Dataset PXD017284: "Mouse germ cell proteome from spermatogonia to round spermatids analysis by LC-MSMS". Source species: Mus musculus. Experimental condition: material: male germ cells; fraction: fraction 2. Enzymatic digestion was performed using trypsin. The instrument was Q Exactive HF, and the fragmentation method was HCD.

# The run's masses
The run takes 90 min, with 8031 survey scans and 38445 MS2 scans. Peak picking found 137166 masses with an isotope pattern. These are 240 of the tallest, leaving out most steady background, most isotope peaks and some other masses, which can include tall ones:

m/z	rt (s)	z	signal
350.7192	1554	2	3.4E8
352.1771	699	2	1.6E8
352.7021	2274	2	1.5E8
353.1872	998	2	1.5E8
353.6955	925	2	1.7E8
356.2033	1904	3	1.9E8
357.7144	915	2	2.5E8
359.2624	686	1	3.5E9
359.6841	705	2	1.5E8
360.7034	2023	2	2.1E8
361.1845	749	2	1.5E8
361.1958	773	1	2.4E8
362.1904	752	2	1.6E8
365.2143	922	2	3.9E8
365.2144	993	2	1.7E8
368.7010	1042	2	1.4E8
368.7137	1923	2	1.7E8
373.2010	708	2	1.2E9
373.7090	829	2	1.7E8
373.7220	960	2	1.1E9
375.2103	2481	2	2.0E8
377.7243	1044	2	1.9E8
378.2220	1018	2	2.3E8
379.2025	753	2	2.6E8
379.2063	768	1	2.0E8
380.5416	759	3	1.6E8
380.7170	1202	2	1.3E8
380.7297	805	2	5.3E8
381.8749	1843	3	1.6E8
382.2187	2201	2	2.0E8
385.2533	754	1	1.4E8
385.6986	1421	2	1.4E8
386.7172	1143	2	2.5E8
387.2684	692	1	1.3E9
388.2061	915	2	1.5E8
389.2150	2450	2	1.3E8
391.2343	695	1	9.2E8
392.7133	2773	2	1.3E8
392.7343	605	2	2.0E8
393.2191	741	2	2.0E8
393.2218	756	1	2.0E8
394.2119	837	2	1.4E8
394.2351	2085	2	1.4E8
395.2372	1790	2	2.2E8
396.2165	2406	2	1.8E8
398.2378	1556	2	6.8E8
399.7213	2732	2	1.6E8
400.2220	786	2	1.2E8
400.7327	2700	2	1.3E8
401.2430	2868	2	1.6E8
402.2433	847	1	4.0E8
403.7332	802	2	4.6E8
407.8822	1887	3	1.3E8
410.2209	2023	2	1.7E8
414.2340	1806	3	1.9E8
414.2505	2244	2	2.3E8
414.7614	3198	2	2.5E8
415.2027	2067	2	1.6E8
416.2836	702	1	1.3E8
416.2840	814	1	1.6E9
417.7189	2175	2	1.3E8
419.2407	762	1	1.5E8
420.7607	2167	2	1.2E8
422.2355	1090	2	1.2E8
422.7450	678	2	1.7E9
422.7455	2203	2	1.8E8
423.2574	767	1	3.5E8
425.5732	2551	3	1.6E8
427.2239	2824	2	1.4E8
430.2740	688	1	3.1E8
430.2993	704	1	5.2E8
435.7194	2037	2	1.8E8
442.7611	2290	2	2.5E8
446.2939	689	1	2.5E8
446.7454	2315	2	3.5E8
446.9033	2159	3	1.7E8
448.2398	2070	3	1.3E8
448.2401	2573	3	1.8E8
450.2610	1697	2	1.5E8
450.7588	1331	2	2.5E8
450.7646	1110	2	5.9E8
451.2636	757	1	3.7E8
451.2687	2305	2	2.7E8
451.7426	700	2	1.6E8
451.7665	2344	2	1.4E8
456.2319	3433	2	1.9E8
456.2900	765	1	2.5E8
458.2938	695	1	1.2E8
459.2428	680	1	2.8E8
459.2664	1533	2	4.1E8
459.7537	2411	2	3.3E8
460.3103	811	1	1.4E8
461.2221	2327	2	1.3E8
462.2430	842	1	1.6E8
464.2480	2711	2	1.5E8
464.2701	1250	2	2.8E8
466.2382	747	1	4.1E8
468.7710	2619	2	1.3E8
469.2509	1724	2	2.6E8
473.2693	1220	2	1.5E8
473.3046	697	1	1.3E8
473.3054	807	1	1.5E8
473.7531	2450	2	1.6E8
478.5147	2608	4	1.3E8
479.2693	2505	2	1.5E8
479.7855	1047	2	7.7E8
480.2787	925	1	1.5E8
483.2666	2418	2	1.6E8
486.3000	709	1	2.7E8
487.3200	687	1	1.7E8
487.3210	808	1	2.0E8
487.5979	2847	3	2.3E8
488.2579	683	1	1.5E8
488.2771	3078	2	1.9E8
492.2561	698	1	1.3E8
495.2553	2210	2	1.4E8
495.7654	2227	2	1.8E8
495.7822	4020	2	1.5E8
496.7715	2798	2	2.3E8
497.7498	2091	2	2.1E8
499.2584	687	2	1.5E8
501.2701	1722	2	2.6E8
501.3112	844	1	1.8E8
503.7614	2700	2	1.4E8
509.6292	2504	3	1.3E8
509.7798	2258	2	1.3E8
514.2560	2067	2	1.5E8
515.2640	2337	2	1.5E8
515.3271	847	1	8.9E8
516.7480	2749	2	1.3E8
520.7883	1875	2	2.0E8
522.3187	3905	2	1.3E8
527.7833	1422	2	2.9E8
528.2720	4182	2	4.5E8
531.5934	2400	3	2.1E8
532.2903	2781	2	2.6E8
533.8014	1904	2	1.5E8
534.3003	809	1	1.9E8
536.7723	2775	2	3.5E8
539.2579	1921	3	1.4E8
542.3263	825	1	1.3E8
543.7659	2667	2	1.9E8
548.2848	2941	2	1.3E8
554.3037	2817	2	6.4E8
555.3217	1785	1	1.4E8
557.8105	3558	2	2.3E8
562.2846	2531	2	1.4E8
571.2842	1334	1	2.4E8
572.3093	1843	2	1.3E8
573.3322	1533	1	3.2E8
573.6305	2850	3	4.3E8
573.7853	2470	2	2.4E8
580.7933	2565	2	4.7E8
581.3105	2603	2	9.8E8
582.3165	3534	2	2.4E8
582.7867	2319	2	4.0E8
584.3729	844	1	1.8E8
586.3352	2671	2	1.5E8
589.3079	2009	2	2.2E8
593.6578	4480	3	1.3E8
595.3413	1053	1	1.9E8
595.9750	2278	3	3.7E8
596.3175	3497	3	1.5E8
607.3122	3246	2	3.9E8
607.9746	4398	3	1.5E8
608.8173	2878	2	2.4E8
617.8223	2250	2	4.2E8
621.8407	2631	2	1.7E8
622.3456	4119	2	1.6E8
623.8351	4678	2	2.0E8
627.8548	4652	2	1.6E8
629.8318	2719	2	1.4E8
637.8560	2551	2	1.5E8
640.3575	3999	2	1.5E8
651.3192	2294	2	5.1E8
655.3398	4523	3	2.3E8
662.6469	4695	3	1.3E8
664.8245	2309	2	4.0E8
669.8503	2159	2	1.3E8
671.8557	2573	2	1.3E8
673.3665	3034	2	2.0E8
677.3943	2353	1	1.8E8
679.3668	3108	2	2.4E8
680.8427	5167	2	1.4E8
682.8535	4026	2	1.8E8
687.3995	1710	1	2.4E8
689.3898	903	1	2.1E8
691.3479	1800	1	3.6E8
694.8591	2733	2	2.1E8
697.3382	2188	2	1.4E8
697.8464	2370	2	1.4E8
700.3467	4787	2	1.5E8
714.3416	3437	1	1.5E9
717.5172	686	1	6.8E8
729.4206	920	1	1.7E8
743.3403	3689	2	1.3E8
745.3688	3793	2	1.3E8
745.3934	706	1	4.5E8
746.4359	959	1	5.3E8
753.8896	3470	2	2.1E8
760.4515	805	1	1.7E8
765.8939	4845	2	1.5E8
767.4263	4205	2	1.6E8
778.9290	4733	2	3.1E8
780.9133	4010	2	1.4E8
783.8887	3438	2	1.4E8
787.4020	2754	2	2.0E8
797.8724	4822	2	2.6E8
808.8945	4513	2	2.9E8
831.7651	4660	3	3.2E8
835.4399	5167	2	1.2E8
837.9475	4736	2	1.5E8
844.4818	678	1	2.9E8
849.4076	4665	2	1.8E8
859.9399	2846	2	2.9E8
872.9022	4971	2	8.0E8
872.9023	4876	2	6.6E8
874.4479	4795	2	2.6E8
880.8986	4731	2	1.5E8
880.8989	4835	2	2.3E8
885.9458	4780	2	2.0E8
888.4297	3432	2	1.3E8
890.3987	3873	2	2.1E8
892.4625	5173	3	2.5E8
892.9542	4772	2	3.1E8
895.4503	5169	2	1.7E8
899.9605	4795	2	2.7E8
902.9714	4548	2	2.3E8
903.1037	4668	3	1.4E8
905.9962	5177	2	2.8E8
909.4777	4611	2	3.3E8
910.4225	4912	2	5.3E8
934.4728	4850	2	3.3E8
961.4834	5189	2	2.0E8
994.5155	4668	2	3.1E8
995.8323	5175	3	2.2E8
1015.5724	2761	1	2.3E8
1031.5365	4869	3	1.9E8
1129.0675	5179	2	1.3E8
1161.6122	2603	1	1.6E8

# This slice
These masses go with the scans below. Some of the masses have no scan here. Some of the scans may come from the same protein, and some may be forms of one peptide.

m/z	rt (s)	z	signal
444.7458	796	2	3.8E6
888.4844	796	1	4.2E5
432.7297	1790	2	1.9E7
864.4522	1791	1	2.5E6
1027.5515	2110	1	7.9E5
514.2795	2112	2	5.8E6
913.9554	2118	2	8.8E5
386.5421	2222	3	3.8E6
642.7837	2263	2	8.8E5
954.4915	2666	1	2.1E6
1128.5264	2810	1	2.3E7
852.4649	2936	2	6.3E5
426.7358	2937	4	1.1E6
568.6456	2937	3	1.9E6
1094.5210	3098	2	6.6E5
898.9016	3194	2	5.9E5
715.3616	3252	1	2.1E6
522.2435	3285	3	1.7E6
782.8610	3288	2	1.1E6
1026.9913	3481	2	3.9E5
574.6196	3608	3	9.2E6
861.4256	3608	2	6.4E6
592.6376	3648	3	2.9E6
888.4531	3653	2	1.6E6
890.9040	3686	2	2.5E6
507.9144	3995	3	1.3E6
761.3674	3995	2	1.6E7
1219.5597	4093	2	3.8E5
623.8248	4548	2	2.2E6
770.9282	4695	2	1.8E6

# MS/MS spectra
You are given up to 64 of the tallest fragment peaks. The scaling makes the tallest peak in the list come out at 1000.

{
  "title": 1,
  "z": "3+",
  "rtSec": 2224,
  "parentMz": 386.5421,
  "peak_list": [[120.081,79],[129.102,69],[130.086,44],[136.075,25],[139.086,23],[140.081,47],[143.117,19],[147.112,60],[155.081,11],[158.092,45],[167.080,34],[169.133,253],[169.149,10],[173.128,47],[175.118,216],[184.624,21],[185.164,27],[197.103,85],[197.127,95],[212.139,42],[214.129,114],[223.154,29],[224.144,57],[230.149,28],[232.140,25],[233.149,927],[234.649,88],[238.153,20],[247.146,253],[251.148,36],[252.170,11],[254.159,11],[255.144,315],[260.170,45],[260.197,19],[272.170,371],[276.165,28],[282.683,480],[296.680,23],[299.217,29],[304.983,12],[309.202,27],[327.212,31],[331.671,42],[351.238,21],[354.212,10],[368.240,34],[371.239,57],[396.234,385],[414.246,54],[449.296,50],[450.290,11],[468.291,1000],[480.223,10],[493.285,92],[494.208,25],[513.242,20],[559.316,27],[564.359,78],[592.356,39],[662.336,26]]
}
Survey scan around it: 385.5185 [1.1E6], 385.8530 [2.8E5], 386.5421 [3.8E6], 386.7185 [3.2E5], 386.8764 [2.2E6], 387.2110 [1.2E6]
Fragment assignments: 272.170 (y2); 255.144 (y2-NH3); 169.133 (a2); 175.118 (y1); 197.127 (b2); 371.239 (y3); 158.092 (y1-NH3); 559.316 (y5); 254.159 (y2-H2O); 354.212 (y3-NH3)
Candidate: VPQHHTSVPR
Certainty: 65%
Runners-up: something else 35%
Protein: Coiled-coil domain-containing protein 187 (Ccdc187, Q8C5V8), if the peptide is right

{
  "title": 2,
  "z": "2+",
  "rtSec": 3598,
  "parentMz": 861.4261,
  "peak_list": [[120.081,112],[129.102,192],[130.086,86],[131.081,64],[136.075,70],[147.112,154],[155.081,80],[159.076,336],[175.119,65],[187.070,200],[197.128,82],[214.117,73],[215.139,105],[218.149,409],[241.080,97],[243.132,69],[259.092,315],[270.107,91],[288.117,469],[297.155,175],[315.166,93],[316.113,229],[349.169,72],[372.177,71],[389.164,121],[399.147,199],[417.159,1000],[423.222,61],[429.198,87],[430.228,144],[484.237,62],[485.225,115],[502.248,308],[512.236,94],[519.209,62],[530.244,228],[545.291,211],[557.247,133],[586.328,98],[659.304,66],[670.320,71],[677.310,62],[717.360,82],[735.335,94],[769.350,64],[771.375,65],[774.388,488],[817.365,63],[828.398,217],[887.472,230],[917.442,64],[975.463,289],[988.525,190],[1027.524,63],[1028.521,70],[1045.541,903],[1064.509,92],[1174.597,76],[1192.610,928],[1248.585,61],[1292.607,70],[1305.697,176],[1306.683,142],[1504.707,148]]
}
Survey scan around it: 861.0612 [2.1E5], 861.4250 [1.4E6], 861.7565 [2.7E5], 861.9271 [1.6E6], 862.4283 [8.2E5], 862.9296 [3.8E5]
Fragment assignments: 417.159 (b4); 1192.610 (y11); 1045.541 (y10); 774.388 (y7); 288.117 (b3); 218.149 (y2); 159.076 (b2); 259.092 (int(EE)); 502.248 (a5); 887.472 (y8); 316.113 (int(GEE)); 530.244 (b5); 187.070 (int(GE)); 399.147 (b4-H2O); 129.102 (y1-H2O); 988.525 (y9); 1305.697 (y12); 147.112 (y1); 1504.707 (b14); 430.228 (y4); 389.164 (a4); 120.081 (immonium F); 215.139 (int(TI)); 586.328 (y5); 241.080 (int(EE-H2O)); 512.236 (b5-H2O); 315.166 (y3-H2O); 270.107 (b3-H2O); 429.198 (int(GEEI)); 130.086 (y1-NH3); 197.128 (int(TI-H2O)); 717.360 (y6); 1174.597 (y11-H2O); 372.177 (int(EEI)); 1028.521 (y10-NH3); 243.132 (int(EI)); 659.304 (b6-H2O); 131.081 (a2); 817.365 (b8-H2O); 1027.524 (y10-H2O); 677.310 (b6)
Candidate: TGEEIFGTIGMRPN(+0.98)AK
Certainty: 99%
Protein: Protein arginine N-methyltransferase 1 (Prmt1, Q9JIF0)

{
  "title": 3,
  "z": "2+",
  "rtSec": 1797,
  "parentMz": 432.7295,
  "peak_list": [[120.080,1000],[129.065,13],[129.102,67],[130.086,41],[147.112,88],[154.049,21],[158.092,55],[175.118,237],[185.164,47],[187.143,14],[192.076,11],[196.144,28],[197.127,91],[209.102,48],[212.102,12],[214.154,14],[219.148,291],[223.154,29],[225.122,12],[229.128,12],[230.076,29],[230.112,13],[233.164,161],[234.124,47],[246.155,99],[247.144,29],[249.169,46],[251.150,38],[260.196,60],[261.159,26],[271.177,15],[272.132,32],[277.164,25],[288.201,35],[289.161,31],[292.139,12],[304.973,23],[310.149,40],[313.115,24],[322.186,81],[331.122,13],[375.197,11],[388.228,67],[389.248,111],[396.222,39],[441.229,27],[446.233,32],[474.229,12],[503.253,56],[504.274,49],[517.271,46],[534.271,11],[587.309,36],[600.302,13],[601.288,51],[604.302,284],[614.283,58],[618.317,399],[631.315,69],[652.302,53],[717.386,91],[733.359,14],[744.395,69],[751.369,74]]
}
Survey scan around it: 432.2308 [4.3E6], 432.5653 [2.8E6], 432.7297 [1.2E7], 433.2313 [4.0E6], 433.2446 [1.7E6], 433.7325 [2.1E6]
Fragment assignments: 120.080 (immonium F); 618.317 (y5); 219.148 (a2); 175.118 (y1); 389.248 (y3); 717.386 (y6); 158.092 (y1-NH3); 601.288 (y5-NH3); 504.274 (y4); 288.201 (y2); 247.144 (b2); 230.076 (int(ND)); 313.115 (int(NDT-H2O)); 271.177 (y2-NH3); 331.122 (int(NDT)); 600.302 (y5-H2O)
Candidate: FVNDTLR
Certainty: 90%
Runners-up: FLNASANK 10%
Different peptides fit this precursor.

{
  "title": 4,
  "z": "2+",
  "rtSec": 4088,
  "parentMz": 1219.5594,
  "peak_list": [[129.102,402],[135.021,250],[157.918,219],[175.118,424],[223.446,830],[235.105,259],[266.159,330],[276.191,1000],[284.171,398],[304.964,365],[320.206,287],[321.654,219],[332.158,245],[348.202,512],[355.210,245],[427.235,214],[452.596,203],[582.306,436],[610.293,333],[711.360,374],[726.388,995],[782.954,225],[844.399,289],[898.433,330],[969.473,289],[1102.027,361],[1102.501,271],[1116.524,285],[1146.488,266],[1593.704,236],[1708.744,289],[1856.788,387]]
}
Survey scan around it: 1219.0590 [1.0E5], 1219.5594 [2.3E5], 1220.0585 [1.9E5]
Fragment assignments: 726.388 (y6); 348.202 (int(PLH)); 582.306 (b5); 129.102 (y1-H2O); 284.171 (y2); 711.360 (b6-H2O); 1102.027 (y19^2+); 610.293 (int(PLHFD)); 898.433 (y8); 266.159 (y2-H2O); 969.473 (y9); 1708.744 (y15); 844.399 (b7); 1116.524 (y10); 235.105 (b2); 332.158 (b3); 355.210 (y3); 1593.704 (y14); 427.235 (b4-H2O)
Candidate: SFPLHFDENSFFAGDKNEAHK picked at isotope +1
Certainty: 99%
Protein: ERO1-like protein alpha (Ero1a, Q8R180)

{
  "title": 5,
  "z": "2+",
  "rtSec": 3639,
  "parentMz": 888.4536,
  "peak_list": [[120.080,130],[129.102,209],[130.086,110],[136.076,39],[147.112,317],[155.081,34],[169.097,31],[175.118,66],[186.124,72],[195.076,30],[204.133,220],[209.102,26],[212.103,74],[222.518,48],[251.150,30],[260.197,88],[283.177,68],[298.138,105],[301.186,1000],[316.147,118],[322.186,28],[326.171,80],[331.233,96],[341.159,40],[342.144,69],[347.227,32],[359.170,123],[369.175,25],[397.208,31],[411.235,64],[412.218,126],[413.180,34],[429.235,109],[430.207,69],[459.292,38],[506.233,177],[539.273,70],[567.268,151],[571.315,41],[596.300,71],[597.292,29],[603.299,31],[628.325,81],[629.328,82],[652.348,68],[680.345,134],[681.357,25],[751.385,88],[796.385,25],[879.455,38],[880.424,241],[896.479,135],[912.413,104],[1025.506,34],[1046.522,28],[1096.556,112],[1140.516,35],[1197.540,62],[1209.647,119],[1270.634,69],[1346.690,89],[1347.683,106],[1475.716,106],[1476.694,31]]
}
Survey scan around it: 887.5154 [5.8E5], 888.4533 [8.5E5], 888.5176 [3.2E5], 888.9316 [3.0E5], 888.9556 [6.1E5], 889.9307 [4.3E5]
Fragment assignments: 301.186 (y3); 147.112 (y1); 880.424 (b8); 204.133 (y2); 129.102 (y1-H2O); 567.268 (b5); 896.479 (y9); 680.345 (b6); 120.080 (immonium F); 412.218 (y4-NH3); 359.170 (b3); 1209.647 (y12); 1096.556 (y11); 130.086 (y1-NH3); 1347.683 (b13); 1475.716 (b14); 298.138 (int(AEP)); 1346.690 (y13); 751.385 (b7); 326.171 (int(PLD)); 212.103 (b2); 186.124 (y2-H2O); 596.300 (int(PLDAAQ)); 539.273 (a5); 430.207 (b4); 342.144 (b3-NH3); 283.177 (y3-H2O); 411.235 (y4-H2O); 571.315 (y6); 341.159 (b3-H2O); 879.455 (prec-H2O^2+); 155.081 (int(PG)); 1025.506 (y10); 413.180 (b4-NH3); 397.208 (int(PLDA)); 603.299 (b11^2+); 251.150 (int(HL)); 195.076 (b2-NH3); 322.186 (int(AHL)); 209.102 (int(AH))
Candidate: NPFAHLAEPLDAAQPGK
Certainty: 99%
Protein: Cytoplasmic aconitate hydratase (Aco1, P28271)

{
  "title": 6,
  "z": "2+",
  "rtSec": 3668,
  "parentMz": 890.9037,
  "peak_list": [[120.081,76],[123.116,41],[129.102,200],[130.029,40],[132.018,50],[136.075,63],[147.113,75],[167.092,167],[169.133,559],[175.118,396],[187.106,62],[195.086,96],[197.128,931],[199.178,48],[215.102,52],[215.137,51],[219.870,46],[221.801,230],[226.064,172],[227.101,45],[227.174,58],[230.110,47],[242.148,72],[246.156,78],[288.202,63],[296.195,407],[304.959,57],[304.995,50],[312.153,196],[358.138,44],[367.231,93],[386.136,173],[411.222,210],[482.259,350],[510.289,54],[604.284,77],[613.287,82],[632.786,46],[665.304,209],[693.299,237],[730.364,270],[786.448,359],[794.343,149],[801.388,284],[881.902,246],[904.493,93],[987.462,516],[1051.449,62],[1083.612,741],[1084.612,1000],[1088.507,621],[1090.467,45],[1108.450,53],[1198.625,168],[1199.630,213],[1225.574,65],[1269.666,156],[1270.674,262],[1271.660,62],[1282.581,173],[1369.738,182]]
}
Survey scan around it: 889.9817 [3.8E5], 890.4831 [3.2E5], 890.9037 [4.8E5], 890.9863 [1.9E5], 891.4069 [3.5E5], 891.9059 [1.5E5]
Fragment assignments: 1088.507 (y11); 987.462 (y10); 175.118 (y1); 801.388 (y8); 730.364 (y7); 881.902 (prec-H2O^2+); 693.299 (b6); 665.304 (a6); 386.136 (b3); 1282.581 (y13); 794.343 (b7); 613.287 (y12^2+); 246.156 (y2); 604.284 (y12-H2O^2+); 1225.574 (y12); 1051.449 (b10); 632.786 (y13-H2O^2+); 1090.467 (b11-H2O); 358.138 (a3)
Candidate: C(+39.99)LELGHTGEAGPQAMAR
Certainty: 70%
Runners-up: something else 30%
Protein: Phosphoribosylformylglycinamidine synthase (Pfas, Q5SUR0), if the peptide is right

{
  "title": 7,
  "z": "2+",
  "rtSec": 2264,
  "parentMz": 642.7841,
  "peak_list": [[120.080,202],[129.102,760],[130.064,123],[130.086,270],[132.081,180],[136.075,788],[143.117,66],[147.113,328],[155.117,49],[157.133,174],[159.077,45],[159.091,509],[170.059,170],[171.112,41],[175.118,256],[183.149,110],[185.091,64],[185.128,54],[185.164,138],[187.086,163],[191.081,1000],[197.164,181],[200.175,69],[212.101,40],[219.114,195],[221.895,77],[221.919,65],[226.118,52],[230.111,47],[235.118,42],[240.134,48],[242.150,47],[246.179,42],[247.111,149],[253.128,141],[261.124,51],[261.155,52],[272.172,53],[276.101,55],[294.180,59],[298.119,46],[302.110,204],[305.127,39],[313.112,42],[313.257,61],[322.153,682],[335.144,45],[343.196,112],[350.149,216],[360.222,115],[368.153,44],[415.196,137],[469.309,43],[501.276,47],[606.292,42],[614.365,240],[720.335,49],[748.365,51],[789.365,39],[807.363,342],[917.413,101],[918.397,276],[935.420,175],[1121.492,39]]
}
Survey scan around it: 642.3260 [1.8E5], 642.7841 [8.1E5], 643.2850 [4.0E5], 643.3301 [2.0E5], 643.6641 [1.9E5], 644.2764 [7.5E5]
Fragment assignments: 136.075 (immonium Y); 129.102 (y1-H2O); 322.153 (a2); 159.091 (immonium W); 807.363 (y7); 147.113 (y1); 918.397 (y8-NH3); 130.086 (y1-NH3); 350.149 (b2); 935.420 (y8); 360.222 (y3); 343.196 (y3-NH3); 917.413 (y8-H2O); 720.335 (y6); 606.292 (y5); 246.179 (y2); 789.365 (y7-H2O); 1121.492 (y9)
Candidate: YWQSNMN(+0.98)NVK
Certainty: 90%
Runners-up: YWQSN(+0.98)MNNVK 5%
Localization is not certain.
Protein: pre-mRNA 3' end processing protein WDR33 (Wdr33, Q8K4P0)

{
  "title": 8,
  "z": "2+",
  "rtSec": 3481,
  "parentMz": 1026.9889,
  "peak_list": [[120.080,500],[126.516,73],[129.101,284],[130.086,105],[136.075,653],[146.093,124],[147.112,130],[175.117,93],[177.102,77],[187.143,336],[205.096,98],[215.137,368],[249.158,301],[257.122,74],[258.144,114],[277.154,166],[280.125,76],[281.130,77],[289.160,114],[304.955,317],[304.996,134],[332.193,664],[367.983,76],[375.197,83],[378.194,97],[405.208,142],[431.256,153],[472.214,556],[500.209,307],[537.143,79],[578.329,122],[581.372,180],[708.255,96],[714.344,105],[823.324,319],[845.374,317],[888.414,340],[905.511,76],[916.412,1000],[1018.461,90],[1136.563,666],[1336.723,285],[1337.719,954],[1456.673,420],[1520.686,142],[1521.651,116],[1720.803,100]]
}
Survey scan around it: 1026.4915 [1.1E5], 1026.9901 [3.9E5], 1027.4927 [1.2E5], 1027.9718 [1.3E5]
Fragment assignments: 916.412 (b8); 1136.563 (y10); 332.193 (y3); 136.075 (immonium Y); 472.214 (b4); 120.080 (immonium F); 1456.673 (b13-H2O); 888.414 (a8); 845.374 (b7); 129.101 (y1-H2O); 431.256 (y4); 147.112 (y1); 578.329 (y5); 258.144 (y2-NH3); 130.086 (y1-NH3); 1720.803 (b15)
Candidate: AERDPEFAPPSNYFVGQK picked at isotope +1
Certainty: 90%
Protein: Coiled-coil domain-containing protein 174 (Ccdc174, Q3U155)

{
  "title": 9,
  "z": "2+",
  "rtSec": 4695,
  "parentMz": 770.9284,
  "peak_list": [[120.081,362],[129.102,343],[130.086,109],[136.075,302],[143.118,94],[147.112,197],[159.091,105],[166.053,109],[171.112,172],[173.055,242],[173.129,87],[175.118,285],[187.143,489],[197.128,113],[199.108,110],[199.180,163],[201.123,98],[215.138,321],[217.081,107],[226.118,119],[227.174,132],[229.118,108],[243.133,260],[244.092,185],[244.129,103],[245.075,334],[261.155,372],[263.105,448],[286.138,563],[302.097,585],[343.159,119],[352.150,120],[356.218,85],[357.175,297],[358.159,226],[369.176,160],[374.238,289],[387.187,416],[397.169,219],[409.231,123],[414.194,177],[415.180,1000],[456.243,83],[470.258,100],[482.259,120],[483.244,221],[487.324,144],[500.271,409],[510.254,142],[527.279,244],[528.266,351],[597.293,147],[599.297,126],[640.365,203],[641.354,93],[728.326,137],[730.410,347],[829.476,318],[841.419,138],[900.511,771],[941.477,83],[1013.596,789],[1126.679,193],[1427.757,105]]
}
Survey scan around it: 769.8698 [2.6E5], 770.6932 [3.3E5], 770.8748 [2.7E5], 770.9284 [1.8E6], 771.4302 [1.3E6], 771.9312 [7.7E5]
Fragment assignments: 415.180 (b4); 1013.596 (y9); 900.511 (y8); 302.097 (int(GDE)); 286.138 (b3); 387.187 (a4); 500.271 (a5); 261.155 (y2); 528.266 (b5); 730.410 (y6); 129.102 (y1-H2O); 245.075 (int(DE)); 215.138 (int(EI-CO)); 829.476 (y7); 357.175 (int(NEL)); 374.238 (y3); 243.133 (int(EI)); 173.055 (int(GD)); 358.159 (int(DEI)); 397.169 (b4-H2O); 147.112 (y1); 1126.679 (y10); 244.092 (int(NE)); 414.194 (int(AVNE)); 171.112 (b2); 199.180 (int(II-CO)); 487.324 (y4); 510.254 (b5-H2O); 227.174 (int(II)); 343.159 (int(VNE)); 130.086 (y1-NH3); 217.081 (int(DE-CO)); 1427.757 (y13); 244.129 (y2-NH3); 470.258 (int(NELL)); 143.118 (a2); 641.354 (b6); 356.218 (int(EII)); 456.243 (int(VNEL))
Candidate: IGDEIIAVNELLNK
Certainty: 99%
Protein: SKA complex subunit 1 (Ska1, Q9CPV1)

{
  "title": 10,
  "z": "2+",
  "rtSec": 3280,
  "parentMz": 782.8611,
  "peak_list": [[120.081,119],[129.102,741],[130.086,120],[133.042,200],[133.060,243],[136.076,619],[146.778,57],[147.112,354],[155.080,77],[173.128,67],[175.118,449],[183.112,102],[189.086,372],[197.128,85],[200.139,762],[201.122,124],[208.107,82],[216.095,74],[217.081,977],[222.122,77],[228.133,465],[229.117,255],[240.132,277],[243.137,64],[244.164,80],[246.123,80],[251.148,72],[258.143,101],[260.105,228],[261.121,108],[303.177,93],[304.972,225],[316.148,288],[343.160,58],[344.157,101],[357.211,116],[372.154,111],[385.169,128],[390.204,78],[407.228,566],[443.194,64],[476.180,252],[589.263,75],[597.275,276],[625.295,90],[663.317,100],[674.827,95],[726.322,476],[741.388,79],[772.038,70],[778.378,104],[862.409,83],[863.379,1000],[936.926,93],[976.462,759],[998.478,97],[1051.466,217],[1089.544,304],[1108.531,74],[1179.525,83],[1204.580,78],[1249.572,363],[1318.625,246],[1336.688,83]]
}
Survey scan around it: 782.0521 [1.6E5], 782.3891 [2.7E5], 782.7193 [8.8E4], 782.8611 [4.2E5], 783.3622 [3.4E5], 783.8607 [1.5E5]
Fragment assignments: 863.379 (y6); 217.081 (b2); 976.462 (y7); 136.076 (immonium Y); 726.322 (y5); 175.118 (y1); 189.086 (a2); 1249.572 (y9); 1089.544 (y8); 316.148 (b3); 597.275 (y4); 229.117 (int(EV)); 476.180 (b4); 260.105 (int(VC(+57.02))); 133.042 (immonium C(cam)); 201.122 (int(EV-CO)); 674.827 (y10^2+); 303.177 (y2); 625.295 (y9^2+); 589.263 (b5); 251.148 (int(LH))
Candidate: SEVC(+57.02)ILHEYMQR
Certainty: 99%
Protein: Microprocessor complex subunit DGCR8 (Dgcr8, Q9EQM6)

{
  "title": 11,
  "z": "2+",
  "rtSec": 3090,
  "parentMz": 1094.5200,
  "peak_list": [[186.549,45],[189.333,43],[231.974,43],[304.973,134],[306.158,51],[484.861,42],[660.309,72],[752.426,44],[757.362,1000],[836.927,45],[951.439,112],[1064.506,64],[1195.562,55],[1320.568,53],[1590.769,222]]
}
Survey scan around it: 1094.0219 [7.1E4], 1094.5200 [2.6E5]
Fragment assignments: 757.362 (y6); 1590.769 (y14); 951.439 (y8); 660.309 (y5); 1195.562 (y10); 306.158 (y2)
Candidate: ENQGPAPQGLMIGHPPQEMR picked at isotope +1
Certainty: 90%
Protein: pre-mRNA 3' end processing protein WDR33 (Wdr33, Q8K4P0)

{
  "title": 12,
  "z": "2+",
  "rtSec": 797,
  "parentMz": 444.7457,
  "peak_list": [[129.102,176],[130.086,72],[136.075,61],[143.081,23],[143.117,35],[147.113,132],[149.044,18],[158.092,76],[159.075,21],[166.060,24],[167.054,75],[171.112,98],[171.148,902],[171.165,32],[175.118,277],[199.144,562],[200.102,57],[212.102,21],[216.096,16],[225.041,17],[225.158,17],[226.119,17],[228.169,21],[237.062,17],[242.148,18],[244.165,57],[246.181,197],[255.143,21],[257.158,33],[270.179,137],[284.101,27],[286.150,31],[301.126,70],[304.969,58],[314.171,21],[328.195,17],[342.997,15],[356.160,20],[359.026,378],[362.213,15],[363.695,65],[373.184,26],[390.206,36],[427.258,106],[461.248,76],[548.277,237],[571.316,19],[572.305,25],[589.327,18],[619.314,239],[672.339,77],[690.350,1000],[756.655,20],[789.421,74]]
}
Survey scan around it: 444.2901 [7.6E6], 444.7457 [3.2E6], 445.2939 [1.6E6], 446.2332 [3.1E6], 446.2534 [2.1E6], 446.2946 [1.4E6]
Fragment assignments: 690.350 (y7); 171.148 (a2); 199.144 (b2); 175.118 (y1); 619.314 (y6); 548.277 (y5); 270.179 (b3); 171.112 (int(VA)); 672.339 (y7-H2O); 461.248 (y4); 158.092 (y1-NH3); 789.421 (y8); 390.206 (y3); 143.117 (int(VA-CO)); 286.150 (y2-NH3); 373.184 (y3-NH3); 143.081 (int(AA)); 159.075 (int(AS)); 242.148 (int(VAA)); 216.096 (int(SQ))
Candidate: VVAASASQR
Certainty: 99%
Protein: Glycine--tRNA ligase (Gars1, Q9CZD3)

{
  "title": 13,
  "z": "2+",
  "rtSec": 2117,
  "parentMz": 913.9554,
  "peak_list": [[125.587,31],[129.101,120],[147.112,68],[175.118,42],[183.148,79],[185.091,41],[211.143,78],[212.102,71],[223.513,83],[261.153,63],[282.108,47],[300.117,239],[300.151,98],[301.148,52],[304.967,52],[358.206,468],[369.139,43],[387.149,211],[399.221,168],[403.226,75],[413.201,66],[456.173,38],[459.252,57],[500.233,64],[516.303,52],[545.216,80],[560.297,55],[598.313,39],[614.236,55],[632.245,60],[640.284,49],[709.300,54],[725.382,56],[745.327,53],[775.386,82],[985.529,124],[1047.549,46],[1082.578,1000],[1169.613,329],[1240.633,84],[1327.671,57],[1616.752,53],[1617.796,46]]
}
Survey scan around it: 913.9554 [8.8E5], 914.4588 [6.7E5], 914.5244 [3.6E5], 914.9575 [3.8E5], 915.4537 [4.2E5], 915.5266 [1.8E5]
Fragment assignments: 1082.578 (y10); 358.206 (y3); 1169.613 (y11); 300.117 (int(PSD)); 387.149 (int(PSDS)); 985.529 (y9); 129.101 (y1-H2O); 300.151 (int(TTP)); 1240.633 (y12); 775.386 (y7); 545.216 (int(PSDSSA)); 183.148 (a2); 211.143 (b2); 212.102 (int(PN)); 147.112 (y1); 413.201 (b4); 500.233 (b5); 261.153 (y2); 1327.671 (y13); 459.252 (y4); 560.297 (y5); 745.327 (b8); 1616.752 (y16); 640.284 (b7-H2O); 282.108 (int(PSD-H2O)); 185.091 (int(PS))
Candidate: LPSDSSASPPLSQTTPNK
Certainty: 99%
Protein: Protein phosphatase EYA3 (Eya3, P97480)

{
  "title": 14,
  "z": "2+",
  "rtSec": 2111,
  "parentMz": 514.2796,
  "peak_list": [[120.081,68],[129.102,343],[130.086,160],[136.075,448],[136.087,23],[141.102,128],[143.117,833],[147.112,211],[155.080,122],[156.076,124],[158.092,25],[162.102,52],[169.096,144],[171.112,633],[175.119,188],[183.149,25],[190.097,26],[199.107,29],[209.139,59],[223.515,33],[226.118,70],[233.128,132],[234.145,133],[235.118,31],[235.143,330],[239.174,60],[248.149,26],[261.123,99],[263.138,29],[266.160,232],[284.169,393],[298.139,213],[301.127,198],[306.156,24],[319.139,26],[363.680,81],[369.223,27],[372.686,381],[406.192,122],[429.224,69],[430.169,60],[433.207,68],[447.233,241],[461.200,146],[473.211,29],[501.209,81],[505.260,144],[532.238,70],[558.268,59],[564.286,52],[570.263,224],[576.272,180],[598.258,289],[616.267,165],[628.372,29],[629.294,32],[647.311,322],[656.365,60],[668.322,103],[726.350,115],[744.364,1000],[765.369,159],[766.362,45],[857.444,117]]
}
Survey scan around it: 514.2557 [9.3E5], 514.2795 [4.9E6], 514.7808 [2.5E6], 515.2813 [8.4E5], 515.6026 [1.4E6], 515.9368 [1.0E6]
Fragment assignments: 744.364 (y6); 143.117 (a2); 171.112 (b2); 136.075 (immonium Y); 284.169 (y2); 372.686 (y6^2+); 129.102 (y1-H2O); 647.311 (y5); 598.258 (int(PAEYH)); 447.233 (y3); 266.160 (y2-H2O); 298.139 (int(PAE)); 147.112 (y1); 301.127 (int(YH)); 576.272 (y4); 130.086 (y1-NH3); 461.200 (int(PAEY)); 169.096 (int(PA)); 141.102 (int(PA-CO)); 857.444 (y7); 726.350 (y6-H2O); 501.209 (int(AEYH)); 363.680 (y6-H2O^2+); 429.224 (y7^2+); 430.169 (int(EYH)); 558.268 (y4-H2O); 629.294 (y5-H2O)
Candidate: GLLPAEYHK
Certainty: 99%
Protein: RRP12-like protein (Rrp12, Q6P5B0)

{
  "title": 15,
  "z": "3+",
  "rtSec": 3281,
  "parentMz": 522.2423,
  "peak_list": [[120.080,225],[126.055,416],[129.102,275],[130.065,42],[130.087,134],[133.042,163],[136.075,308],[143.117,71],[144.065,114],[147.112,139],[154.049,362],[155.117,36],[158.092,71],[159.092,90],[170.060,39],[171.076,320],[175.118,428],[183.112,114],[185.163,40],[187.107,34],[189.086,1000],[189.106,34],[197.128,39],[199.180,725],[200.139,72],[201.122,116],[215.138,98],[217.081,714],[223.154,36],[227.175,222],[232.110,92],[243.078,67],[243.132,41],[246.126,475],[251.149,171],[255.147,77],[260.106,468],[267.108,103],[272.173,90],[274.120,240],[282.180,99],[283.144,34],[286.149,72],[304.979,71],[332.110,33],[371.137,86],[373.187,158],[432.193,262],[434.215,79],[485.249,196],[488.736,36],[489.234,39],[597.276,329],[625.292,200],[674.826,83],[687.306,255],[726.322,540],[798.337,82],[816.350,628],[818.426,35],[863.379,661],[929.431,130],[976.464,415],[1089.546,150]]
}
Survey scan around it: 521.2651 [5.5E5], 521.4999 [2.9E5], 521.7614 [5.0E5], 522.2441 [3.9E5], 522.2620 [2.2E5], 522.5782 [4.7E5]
The same neutral mass as scan 10, in a different charge state and at about the same time. Recurring here: that scan's y1, y4, y5, y6, y7, y8, y9^2+ and y10^2+.
Fragment assignments: 189.086 (a2); 217.081 (b2); 863.379 (y6); 726.322 (y5); 246.126 (int(C(+57.02)I-CO)); 260.106 (int(VC(+57.02))); 175.118 (y1); 976.464 (y7); 597.276 (y4); 136.075 (immonium Y); 432.193 (y6^2+); 274.120 (int(C(+57.02)I)); 625.292 (y9^2+); 251.149 (int(LH)); 133.042 (immonium C(cam)); 373.187 (int(VC(+57.02)I)); 1089.546 (y8); 267.108 (int(HE)); 232.110 (int(VC(+57.02)-CO)); 674.826 (y10^2+); 434.215 (y3); 286.149 (y2-NH3); 158.092 (y1-NH3); 489.234 (y7^2+ iso1); 223.154 (int(LH-CO)); 488.736 (y7^2+)
Candidate: SEVC(+57.02)ILHEYMQR
Certainty: 99%
Protein: Microprocessor complex subunit DGCR8 (Dgcr8, Q9EQM6)
Probably co-isolated: LLESDYFR, charge 2, m/z 521.76; its peaks: 227.175 (b2); 485.249 (y3); 687.306 (y5); 816.350 (y6); 929.431 (y7)

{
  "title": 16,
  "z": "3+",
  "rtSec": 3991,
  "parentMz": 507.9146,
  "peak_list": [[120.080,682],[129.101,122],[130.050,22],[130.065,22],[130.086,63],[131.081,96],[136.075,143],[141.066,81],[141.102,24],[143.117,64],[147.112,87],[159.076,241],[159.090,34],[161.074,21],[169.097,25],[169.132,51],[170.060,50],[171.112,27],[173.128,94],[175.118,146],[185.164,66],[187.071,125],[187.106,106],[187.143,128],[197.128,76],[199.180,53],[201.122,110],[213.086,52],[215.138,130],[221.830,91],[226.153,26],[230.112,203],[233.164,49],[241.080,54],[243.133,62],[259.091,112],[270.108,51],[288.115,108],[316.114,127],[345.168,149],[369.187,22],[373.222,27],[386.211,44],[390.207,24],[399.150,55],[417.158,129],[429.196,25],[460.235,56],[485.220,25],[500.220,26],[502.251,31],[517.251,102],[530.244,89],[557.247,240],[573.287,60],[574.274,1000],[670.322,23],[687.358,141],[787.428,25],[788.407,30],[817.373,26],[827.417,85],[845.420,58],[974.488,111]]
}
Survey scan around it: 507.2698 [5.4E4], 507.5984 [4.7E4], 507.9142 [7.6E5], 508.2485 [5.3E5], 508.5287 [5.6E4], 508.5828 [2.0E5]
Against scan 2, this peptide measures about 200.12 Da lighter. Shared peaks include scan 2's b2, b3, b4 and b5. Moved by the same mass: scan 2's y4 to 230.112 (y2 here), y5 to 386.211 (y3 here), y6 to 517.251 (y4 here), y7 to 574.274 (y5 here), y8 to 687.358 (y6 here).
Fragment assignments: 574.274 (y5); 120.080 (immonium F); 159.076 (b2); 557.247 (y5-NH3); 230.112 (y2); 345.168 (int(GMR)); 687.358 (y6); 215.138 (int(TI)); 417.158 (b4); 187.143 (int(TI-CO)); 316.114 (int(GEE)); 187.071 (int(GE)); 259.091 (int(EE)); 974.488 (y9-H2O); 288.115 (b3); 517.251 (y4); 131.081 (a2); 530.244 (b5); 827.417 (y8-H2O); 141.066 (b2-H2O); 197.128 (int(TI-H2O)); 143.117 (int(IG-CO)); 243.133 (int(EI)); 845.420 (y8); 399.150 (b4-H2O); 241.080 (int(EE-H2O)); 213.086 (y2-NH3); 270.108 (b3-H2O); 386.211 (y3); 502.251 (a5); 788.407 (y7); 171.112 (int(IG)); 500.220 (y4-NH3); 817.373 (b8-H2O); 429.196 (int(GEEI)); 670.322 (y6-NH3); 369.187 (y3-NH3)
Candidate: TGEEIFGTIGMRPN
Certainty: 99%
Protein: Protein arginine N-methyltransferase 1 (Prmt1, Q9JIF0)

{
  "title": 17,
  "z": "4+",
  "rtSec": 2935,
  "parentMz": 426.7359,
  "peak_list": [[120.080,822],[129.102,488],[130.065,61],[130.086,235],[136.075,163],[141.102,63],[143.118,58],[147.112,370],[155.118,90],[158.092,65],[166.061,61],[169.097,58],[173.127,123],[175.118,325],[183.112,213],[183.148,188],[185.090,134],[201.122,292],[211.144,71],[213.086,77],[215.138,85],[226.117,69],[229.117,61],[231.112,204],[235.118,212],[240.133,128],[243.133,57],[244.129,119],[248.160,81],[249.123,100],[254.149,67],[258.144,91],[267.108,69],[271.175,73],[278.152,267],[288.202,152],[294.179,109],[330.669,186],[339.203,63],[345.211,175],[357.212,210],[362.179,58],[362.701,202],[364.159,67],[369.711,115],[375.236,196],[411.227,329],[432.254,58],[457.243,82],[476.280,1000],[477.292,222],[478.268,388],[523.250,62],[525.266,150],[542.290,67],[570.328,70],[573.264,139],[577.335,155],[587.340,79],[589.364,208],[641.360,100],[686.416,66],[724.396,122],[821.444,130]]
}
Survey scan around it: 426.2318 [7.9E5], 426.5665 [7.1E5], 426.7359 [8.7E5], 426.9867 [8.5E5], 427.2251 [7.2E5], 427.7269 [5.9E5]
Fragment assignments: 129.102 (y1-H2O); 147.112 (y1); 411.227 (y7^2+); 130.086 (y1-NH3); 357.212 (b3); 362.701 (y6^2+); 345.211 (y3); 525.266 (b5-NH3); 821.444 (y7); 724.396 (y6); 244.129 (b2); 248.160 (y2); 587.340 (y5); 226.117 (b2-H2O); 364.159 (int(PHE)); 542.290 (b5); 339.203 (b3-H2O)
Candidate: KDLANLEVPHELPTK
Certainty: 99%
Protein: Transcriptional repressor p66-beta (Gatad2b, Q8VHR5)
Probably co-isolated: EKEGFPITSLR, charge 3, m/z 426.23; its peaks: 175.118 (y1); 258.144 (b2); 288.202 (y2); 375.236 (y3); 476.280 (y4); 589.364 (y5); 686.416 (y6)

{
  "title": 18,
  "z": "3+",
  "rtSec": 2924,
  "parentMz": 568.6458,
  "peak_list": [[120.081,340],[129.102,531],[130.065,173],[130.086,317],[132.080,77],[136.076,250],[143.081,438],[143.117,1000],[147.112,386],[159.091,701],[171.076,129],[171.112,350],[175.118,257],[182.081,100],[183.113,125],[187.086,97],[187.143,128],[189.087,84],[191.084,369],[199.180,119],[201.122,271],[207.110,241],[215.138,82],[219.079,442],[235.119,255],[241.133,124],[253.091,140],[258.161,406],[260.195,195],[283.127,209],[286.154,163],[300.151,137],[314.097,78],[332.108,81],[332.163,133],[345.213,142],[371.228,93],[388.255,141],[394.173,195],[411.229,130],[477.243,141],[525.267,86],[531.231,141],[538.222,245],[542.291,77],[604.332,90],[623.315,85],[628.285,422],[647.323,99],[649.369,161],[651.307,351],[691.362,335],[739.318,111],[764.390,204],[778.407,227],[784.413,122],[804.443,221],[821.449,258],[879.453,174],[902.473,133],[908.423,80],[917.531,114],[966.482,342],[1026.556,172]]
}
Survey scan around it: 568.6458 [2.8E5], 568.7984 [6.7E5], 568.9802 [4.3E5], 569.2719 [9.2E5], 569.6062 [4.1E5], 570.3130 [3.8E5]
Same neutral mass as scan 17, at another charge and at about the same time. The peaks in common include scan 17's b5, y1, y3, y7 and y7^2+.
Fragment assignments: 129.102 (y1-H2O); 147.112 (y1); 130.086 (y1-NH3); 821.449 (y7); 345.213 (y3); 411.229 (y7^2+); 784.413 (b7); 525.267 (b5-NH3); 542.291 (b5)
Candidate: KDLANLEVPHELPTK
Certainty: 90%
Protein: Transcriptional repressor p66-beta (Gatad2b, Q8VHR5)

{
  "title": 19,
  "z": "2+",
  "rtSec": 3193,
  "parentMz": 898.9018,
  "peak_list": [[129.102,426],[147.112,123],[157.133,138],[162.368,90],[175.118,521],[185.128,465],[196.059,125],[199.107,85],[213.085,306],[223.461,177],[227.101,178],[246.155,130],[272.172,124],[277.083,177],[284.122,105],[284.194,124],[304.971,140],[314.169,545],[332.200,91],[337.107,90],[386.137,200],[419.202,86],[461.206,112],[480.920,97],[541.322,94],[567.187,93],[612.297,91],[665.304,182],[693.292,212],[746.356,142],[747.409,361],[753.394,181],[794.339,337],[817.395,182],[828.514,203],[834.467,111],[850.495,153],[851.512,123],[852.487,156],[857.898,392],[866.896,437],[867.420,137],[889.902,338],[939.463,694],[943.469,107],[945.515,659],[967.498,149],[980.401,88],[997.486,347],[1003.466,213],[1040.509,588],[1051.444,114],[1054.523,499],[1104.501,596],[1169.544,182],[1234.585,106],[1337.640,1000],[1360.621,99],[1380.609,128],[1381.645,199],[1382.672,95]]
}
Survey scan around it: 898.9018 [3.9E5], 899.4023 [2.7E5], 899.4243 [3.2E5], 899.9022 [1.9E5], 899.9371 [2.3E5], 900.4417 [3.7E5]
Fragment assignments: 939.463 (y10-CH4SO); 1104.501 (y11); 1040.509 (y11-CH4SO); 175.118 (y1); 866.896 (prec-CH4SO^2+); 889.902 (prec-H2O^2+); 794.339 (b7); 1003.466 (y10); 693.292 (b6); 386.137 (b3); 817.395 (y8); 665.304 (a6); 753.394 (y8-CH4SO); 746.356 (y7); 246.155 (y2); 1051.444 (b10); 1234.585 (y13-CH4SO); 980.401 (b9)
Candidate: C(+39.99)LELGHTGEAGPQAM(+15.99)AR
Certainty: 35%
Runners-up: something else 65%
Protein: Phosphoribosylformylglycinamidine synthase (Pfas, Q5SUR0), if the peptide is right

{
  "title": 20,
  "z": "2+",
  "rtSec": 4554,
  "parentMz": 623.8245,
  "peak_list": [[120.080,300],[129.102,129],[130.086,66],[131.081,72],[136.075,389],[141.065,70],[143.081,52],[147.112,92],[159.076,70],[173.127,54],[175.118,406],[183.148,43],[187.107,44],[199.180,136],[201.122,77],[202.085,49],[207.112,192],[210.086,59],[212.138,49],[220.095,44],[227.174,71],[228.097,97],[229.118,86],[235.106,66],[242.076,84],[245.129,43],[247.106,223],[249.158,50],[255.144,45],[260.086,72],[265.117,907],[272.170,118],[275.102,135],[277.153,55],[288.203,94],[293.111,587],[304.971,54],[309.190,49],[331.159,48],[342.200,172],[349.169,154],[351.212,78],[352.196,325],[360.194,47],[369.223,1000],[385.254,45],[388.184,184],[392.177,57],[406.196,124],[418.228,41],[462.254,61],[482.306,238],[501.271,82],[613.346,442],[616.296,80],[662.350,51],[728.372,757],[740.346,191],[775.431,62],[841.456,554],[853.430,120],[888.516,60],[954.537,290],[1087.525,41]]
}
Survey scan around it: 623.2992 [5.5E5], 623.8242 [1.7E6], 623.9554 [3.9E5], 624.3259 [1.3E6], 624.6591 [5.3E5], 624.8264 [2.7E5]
Fragment assignments: 369.223 (y3); 265.117 (a2); 728.372 (y6); 293.111 (b2); 841.456 (y7); 613.346 (y5); 175.118 (y1); 136.075 (immonium Y); 352.196 (y3-NH3); 954.537 (y8); 482.306 (y4); 388.184 (b3-H2O); 342.200 (int(LLD)); 199.180 (int(LL-CO)); 275.102 (b2-H2O); 406.196 (b3); 272.170 (y2); 229.118 (int(LD)); 501.271 (b4-H2O); 616.296 (b5-H2O); 351.212 (y3-H2O); 201.122 (int(LD-CO)); 227.174 (int(LL)); 277.153 (int(YL)); 249.158 (int(YL-CO)); 255.144 (y2-NH3); 245.129 (int(MI))
Candidate: EYLLDMIPPR
Certainty: 99%
Protein: Transcriptional repressor p66-beta (Gatad2b, Q8VHR5) (or a close relative)

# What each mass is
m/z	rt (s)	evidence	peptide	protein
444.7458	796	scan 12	VVAASASQR	Gars1
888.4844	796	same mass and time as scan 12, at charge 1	VVAASASQR	Gars1
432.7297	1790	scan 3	FVNDTLR	-
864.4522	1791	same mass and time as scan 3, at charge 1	FVNDTLR	-
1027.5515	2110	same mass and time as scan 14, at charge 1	GLLPAEYHK	Rrp12
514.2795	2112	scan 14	GLLPAEYHK	Rrp12
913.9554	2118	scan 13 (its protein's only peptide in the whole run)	LPSDSSASPPLSQTTPNK	Eya3 (rests on one peptide)
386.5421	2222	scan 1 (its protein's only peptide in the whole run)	VPQHHTSVPR (uncertain)	Ccdc187, if the peptide is right (rests on one peptide)
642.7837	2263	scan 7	YWQSNMN(+0.98)NVK (site uncertain)	Wdr33
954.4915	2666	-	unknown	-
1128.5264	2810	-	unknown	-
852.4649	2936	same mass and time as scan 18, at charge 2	KDLANLEVPHELPTK	Gatad2b
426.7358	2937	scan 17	KDLANLEVPHELPTK	Gatad2b
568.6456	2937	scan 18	KDLANLEVPHELPTK	Gatad2b
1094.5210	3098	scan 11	ENQGPAPQGLMIGHPPQEMR picked at isotope +1	Wdr33
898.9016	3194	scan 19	C(+39.99)LELGHTGEAGPQAM(+15.99)AR (only a guess)	Pfas, if the peptide is right
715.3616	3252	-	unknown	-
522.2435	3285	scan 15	SEVC(+57.02)ILHEYMQR	Dgcr8
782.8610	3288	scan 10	SEVC(+57.02)ILHEYMQR	Dgcr8
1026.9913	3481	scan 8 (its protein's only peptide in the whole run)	AERDPEFAPPSNYFVGQK picked at isotope +1	Ccdc174 (rests on one peptide)
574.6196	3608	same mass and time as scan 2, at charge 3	TGEEIFGTIGMRPN(+0.98)AK	Prmt1
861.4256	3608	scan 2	TGEEIFGTIGMRPN(+0.98)AK	Prmt1
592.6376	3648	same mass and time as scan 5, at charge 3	NPFAHLAEPLDAAQPGK	Aco1
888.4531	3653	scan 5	NPFAHLAEPLDAAQPGK	Aco1
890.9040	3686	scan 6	C(+39.99)LELGHTGEAGPQAMAR (uncertain)	Pfas, if the peptide is right
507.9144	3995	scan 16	TGEEIFGTIGMRPN	Prmt1
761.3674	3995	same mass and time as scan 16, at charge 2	TGEEIFGTIGMRPN	Prmt1
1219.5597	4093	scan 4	SFPLHFDENSFFAGDKNEAHK picked at isotope +1	Ero1a
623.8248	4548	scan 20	EYLLDMIPPR	Gatad2b (or a close relative)
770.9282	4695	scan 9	IGDEIIAVNELLNK	Ska1

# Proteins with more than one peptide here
- Scans 2 and 16: 2 peptides of Protein arginine N-methyltransferase 1 (Prmt1, Q9JIF0). These scans cover residues 327-342 of its 371 residues.
- Scans 7 and 11: 2 peptides of pre-mRNA 3' end processing protein WDR33 (Wdr33, Q8K4P0). These scans cover residues 187-196 and 786-805 of its 1330 residues.
- Scans 17, 18 and 20: 2 peptides of Transcriptional repressor p66-beta (Gatad2b, Q8VHR5). These scans cover residues 52-66 and 575-584 of its 594 residues. 1 of the peptides could also come from a close relative.